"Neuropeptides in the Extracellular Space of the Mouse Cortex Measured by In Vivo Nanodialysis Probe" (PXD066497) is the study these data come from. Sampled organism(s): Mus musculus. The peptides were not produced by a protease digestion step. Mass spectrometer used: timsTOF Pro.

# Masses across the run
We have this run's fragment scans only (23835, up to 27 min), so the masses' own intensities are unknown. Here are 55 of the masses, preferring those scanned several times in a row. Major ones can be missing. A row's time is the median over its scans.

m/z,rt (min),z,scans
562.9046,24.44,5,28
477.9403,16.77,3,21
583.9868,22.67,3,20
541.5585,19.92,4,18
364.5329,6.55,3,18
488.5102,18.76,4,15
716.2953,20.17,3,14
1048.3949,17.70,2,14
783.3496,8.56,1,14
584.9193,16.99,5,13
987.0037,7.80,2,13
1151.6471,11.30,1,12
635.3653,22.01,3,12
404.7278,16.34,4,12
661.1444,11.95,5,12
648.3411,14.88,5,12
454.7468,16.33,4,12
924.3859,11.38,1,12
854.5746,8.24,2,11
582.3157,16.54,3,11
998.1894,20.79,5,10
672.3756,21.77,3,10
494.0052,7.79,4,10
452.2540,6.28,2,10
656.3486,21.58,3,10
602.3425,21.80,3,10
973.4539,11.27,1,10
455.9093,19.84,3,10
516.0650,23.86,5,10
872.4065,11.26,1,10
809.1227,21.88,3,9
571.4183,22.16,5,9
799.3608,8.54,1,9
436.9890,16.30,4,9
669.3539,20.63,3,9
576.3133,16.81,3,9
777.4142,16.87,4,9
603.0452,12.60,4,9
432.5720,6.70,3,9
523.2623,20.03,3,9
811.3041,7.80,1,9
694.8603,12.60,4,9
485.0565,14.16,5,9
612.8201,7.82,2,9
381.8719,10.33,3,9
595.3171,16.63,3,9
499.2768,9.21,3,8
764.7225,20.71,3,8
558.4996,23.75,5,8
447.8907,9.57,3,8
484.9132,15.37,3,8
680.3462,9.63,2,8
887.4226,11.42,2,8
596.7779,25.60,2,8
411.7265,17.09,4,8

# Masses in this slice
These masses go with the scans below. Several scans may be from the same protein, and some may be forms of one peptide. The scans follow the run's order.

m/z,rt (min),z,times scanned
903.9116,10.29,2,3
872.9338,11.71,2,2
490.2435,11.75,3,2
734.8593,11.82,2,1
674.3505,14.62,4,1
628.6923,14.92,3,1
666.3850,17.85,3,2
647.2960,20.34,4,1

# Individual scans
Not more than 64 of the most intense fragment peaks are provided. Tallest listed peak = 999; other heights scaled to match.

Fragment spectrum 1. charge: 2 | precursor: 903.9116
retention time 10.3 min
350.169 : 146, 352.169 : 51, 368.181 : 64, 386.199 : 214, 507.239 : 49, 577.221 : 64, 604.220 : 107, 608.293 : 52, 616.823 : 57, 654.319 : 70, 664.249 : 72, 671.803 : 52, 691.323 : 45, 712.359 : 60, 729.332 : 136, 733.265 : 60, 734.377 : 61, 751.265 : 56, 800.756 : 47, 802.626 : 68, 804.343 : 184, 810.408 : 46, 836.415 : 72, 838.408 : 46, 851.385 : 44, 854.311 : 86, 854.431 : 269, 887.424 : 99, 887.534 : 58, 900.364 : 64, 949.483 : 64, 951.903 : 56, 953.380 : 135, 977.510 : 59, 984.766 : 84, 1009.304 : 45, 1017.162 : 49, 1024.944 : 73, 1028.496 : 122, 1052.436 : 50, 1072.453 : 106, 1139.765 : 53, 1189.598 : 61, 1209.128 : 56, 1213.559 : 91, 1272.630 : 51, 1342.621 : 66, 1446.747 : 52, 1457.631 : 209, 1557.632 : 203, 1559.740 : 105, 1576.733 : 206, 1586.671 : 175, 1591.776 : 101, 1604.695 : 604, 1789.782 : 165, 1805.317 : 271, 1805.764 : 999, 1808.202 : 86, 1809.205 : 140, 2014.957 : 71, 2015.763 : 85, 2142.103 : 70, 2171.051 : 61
Peak identities: {"350.17": "y3", "386.20": "b3", "654.32": "b6", "671.80": "b13++", "729.33": "b14++", "836.42": "b8-H2O", "851.39": "b16++", "854.43": "b8", "953.38": "y9", "1028.50": "b10", "1052.44": "y10", "1213.56": "b12", "1342.62": "b13", "1457.63": "b14", "1586.67": "b15-H2O", "1604.70": "b15"}
Rank 1: KEQPGNTVSSGQEDFPS
Reliability: 0.99
Protein: Reticulon-4 (Rtn4, Q99P72)

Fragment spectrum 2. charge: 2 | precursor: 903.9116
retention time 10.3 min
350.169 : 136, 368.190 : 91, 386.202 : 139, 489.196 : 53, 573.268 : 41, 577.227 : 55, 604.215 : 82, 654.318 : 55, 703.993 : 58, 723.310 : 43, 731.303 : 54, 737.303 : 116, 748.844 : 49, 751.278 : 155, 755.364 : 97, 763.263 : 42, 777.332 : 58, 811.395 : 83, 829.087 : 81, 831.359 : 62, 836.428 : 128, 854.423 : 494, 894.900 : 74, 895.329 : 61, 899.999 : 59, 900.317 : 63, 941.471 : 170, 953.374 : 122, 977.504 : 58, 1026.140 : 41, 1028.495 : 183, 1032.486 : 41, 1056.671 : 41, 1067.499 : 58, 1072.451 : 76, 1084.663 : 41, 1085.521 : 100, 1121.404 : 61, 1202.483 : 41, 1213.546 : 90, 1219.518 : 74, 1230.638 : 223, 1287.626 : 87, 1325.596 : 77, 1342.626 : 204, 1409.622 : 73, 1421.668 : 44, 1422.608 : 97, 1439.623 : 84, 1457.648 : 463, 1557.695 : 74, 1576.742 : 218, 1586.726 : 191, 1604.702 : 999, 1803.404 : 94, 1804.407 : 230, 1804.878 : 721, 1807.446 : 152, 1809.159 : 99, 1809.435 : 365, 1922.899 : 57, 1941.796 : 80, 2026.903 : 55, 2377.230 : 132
The same precursor as scan 1 and at about the same time. The peaks in common include that scan's b6, b8, b10, b13, b14, b15, y3 and y9.
Peak identities: {"350.17": "y3", "368.19": "b3-H2O", "386.20": "b3", "489.20": "int. EDFP", "654.32": "b6", "755.36": "b7", "836.43": "b8-H2O", "854.42": "b8", "894.90": "p-H2O++", "941.47": "b9", "953.37": "y9", "1028.50": "b10", "1067.50": "b11-H2O", "1085.52": "b11", "1325.60": "b13-NH3", "1342.63": "b13", "1439.62": "b14-H2O", "1457.65": "b14", "1586.73": "b15-H2O", "1604.70": "b15"}
Rank 1: KEQPGNTVSSGQEDFPS
Reliability: 0.99
Protein: Reticulon-4 (Rtn4, Q99P72)

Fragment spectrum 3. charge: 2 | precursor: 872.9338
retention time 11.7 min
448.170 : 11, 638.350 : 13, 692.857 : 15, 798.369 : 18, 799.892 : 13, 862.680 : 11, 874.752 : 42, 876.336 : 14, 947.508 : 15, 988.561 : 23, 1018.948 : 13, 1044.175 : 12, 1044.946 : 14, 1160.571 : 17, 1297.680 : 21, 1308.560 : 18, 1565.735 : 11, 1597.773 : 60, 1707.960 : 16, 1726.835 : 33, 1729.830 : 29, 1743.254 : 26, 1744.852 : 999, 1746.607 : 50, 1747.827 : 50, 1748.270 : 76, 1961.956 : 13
Peak identities: {"448.17": "b5", "798.37": "b8", "799.89": "b15++", "947.51": "y8", "1160.57": "b12", "1297.68": "y11", "1744.85": "p"}
Rank 1: SSADSPPRPPPAFKYQ
Reliability: 0.90
Protein: Reticulon-4 (Rtn4, Q99P72)

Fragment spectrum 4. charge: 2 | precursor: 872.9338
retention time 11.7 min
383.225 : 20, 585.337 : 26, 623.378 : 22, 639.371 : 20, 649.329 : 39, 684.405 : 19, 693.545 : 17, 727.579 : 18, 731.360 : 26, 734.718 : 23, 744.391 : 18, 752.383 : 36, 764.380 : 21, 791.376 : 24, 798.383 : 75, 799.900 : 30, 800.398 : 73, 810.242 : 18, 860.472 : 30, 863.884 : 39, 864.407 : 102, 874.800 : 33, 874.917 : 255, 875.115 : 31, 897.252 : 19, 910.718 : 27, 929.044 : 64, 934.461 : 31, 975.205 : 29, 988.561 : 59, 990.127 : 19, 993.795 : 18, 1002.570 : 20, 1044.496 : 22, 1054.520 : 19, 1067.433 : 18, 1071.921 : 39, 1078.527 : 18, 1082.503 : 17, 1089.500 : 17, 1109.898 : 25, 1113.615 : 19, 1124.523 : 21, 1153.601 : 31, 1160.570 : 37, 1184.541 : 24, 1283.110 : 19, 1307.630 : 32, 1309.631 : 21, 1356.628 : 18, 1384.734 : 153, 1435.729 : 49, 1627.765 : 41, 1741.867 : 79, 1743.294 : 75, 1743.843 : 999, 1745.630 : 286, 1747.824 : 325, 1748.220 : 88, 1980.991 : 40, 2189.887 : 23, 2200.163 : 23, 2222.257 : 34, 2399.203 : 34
Peak identities: {"799.90": "b15++", "1160.57": "b12", "1307.63": "b13", "1384.73": "y12", "1435.73": "b14"}
Rank 1: SSADSPPRPPPAFKYQ
Reliability: 0.90
Protein: Reticulon-4 (Rtn4, Q99P72)

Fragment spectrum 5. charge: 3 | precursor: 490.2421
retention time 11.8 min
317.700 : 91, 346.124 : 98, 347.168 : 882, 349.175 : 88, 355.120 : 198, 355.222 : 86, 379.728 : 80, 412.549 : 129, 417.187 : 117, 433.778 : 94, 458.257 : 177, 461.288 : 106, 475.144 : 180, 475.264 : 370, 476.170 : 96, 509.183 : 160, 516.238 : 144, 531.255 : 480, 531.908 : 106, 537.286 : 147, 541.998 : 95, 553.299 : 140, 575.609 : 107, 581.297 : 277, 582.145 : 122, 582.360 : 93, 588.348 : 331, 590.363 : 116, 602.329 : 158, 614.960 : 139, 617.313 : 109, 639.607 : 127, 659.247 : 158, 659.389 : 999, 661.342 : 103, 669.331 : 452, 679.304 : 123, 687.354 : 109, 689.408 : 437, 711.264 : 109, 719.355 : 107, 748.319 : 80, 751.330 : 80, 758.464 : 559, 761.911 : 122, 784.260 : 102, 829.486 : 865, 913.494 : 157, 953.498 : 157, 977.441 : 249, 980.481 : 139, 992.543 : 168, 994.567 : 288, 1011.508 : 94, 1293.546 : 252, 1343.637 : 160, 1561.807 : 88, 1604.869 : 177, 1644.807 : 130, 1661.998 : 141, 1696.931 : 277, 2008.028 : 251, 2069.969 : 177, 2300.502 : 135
Peak identities: {"347.17": "y3", "379.73": "y7++", "475.26": "y4", "509.18": "int. SEEY", "588.35": "y5", "617.31": "y11-NH3++", "659.39": "y6", "669.33": "y12++", "711.26": "b6", "758.46": "y7", "829.49": "y8", "992.54": "y9"}
Rank 1: MSEEYAVAIKPCK
Reliability: 0.99
Protein: Eukaryotic translation initiation factor 5A-2 (Eif5a2, Q8BGY2)

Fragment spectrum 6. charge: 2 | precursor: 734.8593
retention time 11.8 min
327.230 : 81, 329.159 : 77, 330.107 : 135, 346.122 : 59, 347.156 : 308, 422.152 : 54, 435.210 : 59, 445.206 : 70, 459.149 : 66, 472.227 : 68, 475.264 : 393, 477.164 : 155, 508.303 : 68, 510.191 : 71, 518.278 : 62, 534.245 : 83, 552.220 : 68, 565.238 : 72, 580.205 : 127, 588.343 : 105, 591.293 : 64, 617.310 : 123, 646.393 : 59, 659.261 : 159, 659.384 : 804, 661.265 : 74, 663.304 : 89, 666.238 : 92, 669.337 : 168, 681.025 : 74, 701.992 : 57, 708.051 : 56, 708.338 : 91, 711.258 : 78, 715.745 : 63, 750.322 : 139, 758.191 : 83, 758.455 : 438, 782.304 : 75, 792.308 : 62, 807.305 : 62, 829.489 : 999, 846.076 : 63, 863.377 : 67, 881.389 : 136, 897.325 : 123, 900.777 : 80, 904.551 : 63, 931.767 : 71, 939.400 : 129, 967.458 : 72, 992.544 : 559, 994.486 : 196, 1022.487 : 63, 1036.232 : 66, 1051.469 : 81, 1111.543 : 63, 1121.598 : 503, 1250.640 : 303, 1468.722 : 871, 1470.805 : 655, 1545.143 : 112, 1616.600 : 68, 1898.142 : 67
Same neutral mass as scan 5, at another charge and at about the same time. Recurring here: that scan's b6, y4, y5, y6, y7, y8, y9 and y12++.
Peak identities: {"329.16": "y3-H2O", "330.11": "b3-H2O", "346.12": "int. SEE", "422.15": "int. EEY", "459.15": "b4-H2O", "475.26": "y4", "477.16": "b4", "588.34": "y5", "617.31": "y11-NH3++", "659.38": "y6", "669.34": "y12++", "711.26": "b6", "758.46": "y7", "792.31": "b7-H2O", "829.49": "y8", "992.54": "y9", "1121.60": "y10", "1250.64": "y11"}
Rank 1: MSEEYAVAIKPCK
Reliability: 0.99
Protein: Eukaryotic translation initiation factor 5A-2 (Eif5a2, Q8BGY2)

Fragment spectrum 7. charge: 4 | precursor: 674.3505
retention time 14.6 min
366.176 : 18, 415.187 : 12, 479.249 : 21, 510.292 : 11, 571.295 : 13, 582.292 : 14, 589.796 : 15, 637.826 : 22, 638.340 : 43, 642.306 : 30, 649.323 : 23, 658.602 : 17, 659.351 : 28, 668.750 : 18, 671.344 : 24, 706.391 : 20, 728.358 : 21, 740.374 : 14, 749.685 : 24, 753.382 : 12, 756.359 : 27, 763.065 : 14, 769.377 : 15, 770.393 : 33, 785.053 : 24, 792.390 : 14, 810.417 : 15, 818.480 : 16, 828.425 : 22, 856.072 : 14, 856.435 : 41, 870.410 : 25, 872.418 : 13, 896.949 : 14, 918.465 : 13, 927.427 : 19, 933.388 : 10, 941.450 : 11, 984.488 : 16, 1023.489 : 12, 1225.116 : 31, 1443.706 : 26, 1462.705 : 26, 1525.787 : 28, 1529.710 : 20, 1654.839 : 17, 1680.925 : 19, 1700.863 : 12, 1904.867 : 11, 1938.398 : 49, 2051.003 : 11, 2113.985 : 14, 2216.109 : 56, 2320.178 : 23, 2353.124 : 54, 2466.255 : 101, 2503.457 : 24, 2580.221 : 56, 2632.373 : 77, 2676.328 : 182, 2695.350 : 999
Peak identities: {"479.25": "b4", "571.30": "y15+++", "642.31": "b11++", "706.39": "y12++", "749.69": "b19+++", "756.36": "b6", "785.05": "y20+++", "792.39": "b20+++", "856.44": "y15++", "870.41": "b7", "1023.49": "b9-NH3", "1225.12": "y21-NH3++", "1525.79": "y13", "1654.84": "y14", "2216.11": "y19", "2353.12": "y20", "2466.26": "y21"}
Rank 1: IDLHNYNLGENHHLRVSFSKSTI
Reliability: 0.90
Protein: Polypyrimidine tract-binding protein 2 (Ptbp2, Q91Z31)

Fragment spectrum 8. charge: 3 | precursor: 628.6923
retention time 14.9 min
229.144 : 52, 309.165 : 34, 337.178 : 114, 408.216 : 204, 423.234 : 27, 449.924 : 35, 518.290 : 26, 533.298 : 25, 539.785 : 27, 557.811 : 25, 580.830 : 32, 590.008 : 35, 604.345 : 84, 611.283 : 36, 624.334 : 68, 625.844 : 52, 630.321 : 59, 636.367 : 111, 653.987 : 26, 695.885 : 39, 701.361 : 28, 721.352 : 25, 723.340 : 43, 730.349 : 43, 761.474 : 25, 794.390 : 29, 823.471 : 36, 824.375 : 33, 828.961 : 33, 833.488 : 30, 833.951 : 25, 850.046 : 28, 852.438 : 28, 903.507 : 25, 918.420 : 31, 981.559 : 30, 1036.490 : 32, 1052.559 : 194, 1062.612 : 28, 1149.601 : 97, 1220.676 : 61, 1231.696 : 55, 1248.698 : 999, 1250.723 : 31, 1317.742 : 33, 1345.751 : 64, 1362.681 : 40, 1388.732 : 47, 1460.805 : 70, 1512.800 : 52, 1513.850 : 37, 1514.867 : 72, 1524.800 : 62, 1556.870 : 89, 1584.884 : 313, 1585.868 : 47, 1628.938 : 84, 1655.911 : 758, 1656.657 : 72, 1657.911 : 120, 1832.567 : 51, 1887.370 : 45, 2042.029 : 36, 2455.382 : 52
Peak identities: {"636.37": "y7", "823.47": "b8", "1231.70": "y14", "1248.70": "b13", "1345.75": "b14", "1513.85": "b16", "1584.88": "b17", "1655.91": "b18"}
Rank 1: ERKPAAGLSAAPVPPAAAPL
Reliability: 0.90
Protein: Reticulon-4 (Rtn4, Q99P72)

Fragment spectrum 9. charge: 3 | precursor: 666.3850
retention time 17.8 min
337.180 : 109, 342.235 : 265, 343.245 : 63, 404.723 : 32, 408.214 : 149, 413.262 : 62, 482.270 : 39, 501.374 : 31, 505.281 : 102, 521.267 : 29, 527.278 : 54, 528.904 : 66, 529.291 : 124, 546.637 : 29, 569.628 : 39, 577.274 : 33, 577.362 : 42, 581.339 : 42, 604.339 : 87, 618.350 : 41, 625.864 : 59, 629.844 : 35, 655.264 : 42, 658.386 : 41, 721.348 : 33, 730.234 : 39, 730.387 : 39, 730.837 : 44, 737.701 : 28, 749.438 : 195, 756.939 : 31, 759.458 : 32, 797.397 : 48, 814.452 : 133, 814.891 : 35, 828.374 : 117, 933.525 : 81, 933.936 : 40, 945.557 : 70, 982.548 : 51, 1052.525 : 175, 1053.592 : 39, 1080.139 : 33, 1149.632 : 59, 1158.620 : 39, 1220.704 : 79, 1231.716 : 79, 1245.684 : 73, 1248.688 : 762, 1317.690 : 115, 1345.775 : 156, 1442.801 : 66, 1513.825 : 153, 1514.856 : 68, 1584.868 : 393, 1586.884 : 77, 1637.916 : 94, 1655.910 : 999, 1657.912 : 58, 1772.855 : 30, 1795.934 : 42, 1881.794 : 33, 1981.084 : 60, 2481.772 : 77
Against scan 8, the neutral mass is about 113.08 Da heavier. Recurring here: scan 8's b13, b16, b17 and b18. Moved by the same mass: that scan's y7 to 749.44 (y8 here).
Peak identities: {"342.24": "y3", "482.27": "b10-H2O++", "749.44": "y8", "933.53": "b20++", "945.56": "y10", "1149.63": "b12", "1220.70": "a13", "1248.69": "b13", "1442.80": "b15", "1513.83": "b16", "1584.87": "b17", "1637.92": "b18-H2O", "1655.91": "b18"}
Rank 1: ERKPAAGLSAAPVPPAAAPLL
Reliability: 0.90
Protein: Reticulon-4 (Rtn4, Q99P72)

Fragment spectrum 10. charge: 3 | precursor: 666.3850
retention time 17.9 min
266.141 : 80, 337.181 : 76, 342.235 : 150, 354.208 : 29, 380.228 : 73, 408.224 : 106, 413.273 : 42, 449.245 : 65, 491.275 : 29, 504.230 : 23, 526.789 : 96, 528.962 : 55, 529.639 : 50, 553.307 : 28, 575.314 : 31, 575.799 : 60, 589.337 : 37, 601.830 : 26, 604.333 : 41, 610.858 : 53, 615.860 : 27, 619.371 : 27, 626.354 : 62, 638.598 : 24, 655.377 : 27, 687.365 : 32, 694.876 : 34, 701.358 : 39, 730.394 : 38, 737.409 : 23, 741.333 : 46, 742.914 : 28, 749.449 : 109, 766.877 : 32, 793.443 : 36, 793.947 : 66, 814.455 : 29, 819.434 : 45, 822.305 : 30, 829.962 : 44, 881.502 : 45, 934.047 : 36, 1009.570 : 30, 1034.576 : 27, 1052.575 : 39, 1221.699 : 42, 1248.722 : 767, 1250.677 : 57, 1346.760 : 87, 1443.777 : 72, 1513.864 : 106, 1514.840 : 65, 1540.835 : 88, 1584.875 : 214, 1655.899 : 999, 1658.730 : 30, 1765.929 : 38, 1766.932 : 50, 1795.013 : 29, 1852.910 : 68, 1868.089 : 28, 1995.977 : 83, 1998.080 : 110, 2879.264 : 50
Same precursor as scan 9 and at about the same time. Shared peaks include that scan's b17, b18, y3 and y8.
Peak identities: {"337.18": "int. PPAA", "342.24": "y3", "413.27": "y4", "491.28": "b10++", "526.79": "b11++", "575.31": "b12++", "615.86": "b13-H2O++", "749.45": "y8", "1034.58": "b11-H2O", "1052.58": "b11", "1248.72": "b13", "1513.86": "b16", "1584.88": "b17", "1655.90": "b18", "1868.09": "y20"}
Rank 1: ERKPAAGLSAAPVPPAAAPLL
Reliability: 0.90
Protein: Reticulon-4 (Rtn4, Q99P72)

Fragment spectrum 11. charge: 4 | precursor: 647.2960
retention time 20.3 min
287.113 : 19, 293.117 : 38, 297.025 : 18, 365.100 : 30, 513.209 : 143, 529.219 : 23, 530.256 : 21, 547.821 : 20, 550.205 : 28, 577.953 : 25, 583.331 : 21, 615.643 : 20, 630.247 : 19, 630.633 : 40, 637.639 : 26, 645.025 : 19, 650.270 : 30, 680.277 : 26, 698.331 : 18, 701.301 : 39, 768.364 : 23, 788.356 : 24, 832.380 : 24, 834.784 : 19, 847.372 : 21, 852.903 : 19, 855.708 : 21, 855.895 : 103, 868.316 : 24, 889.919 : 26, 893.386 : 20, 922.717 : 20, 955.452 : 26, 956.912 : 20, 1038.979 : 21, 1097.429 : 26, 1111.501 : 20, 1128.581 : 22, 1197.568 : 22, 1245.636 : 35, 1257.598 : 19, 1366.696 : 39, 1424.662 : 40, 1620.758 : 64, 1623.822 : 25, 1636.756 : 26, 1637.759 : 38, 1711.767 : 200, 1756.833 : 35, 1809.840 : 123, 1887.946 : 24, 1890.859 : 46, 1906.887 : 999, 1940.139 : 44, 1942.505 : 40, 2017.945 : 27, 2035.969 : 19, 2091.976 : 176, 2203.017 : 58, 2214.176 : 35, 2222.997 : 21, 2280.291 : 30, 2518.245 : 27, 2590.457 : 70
Peak identities: {"287.11": "y2", "513.21": "y4", "530.26": "int. PVGEF", "650.27": "y5", "680.28": "b6", "847.37": "y14-NH3++", "855.90": "y14++", "1636.76": "y13-NH3", "1637.76": "y13-NH3 isotope", "1809.84": "y15", "1906.89": "y16", "2017.95": "y17-NH3", "2091.98": "y18", "2203.02": "y19-H2O"}
Rank 1: VCYEGQPVGEFIRCLQNHPEHM
Reliability: 0.90
Protein: Glycerol-3-phosphate dehydrogenase [NAD(+)], cytoplasmic (Gpd1, P13707)

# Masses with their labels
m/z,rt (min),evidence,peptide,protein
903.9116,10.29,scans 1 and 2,KEQPGNTVSSGQEDFPS,Rtn4
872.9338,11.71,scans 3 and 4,SSADSPPRPPPAFKYQ,Rtn4
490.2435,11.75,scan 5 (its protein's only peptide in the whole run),MSEEYAVAIKPCK,Eif5a2 (rests on one peptide)
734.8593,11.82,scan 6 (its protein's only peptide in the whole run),MSEEYAVAIKPCK,Eif5a2 (rests on one peptide)
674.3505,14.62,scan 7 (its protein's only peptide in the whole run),IDLHNYNLGENHHLRVSFSKSTI,Ptbp2 (rests on one peptide)
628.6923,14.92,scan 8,ERKPAAGLSAAPVPPAAAPL,Rtn4
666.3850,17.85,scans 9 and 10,ERKPAAGLSAAPVPPAAAPLL,Rtn4
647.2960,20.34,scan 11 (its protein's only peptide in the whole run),VCYEGQPVGEFIRCLQNHPEHM,Gpd1 (rests on one peptide)

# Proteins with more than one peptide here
- Scans 1, 2, 3, 4, 8, 9 and 10: 4 peptides of Reticulon-4 (Rtn4, Q99P72). These scans cover residues 12-27, 57-77 and 194-210 of its 1162 residues.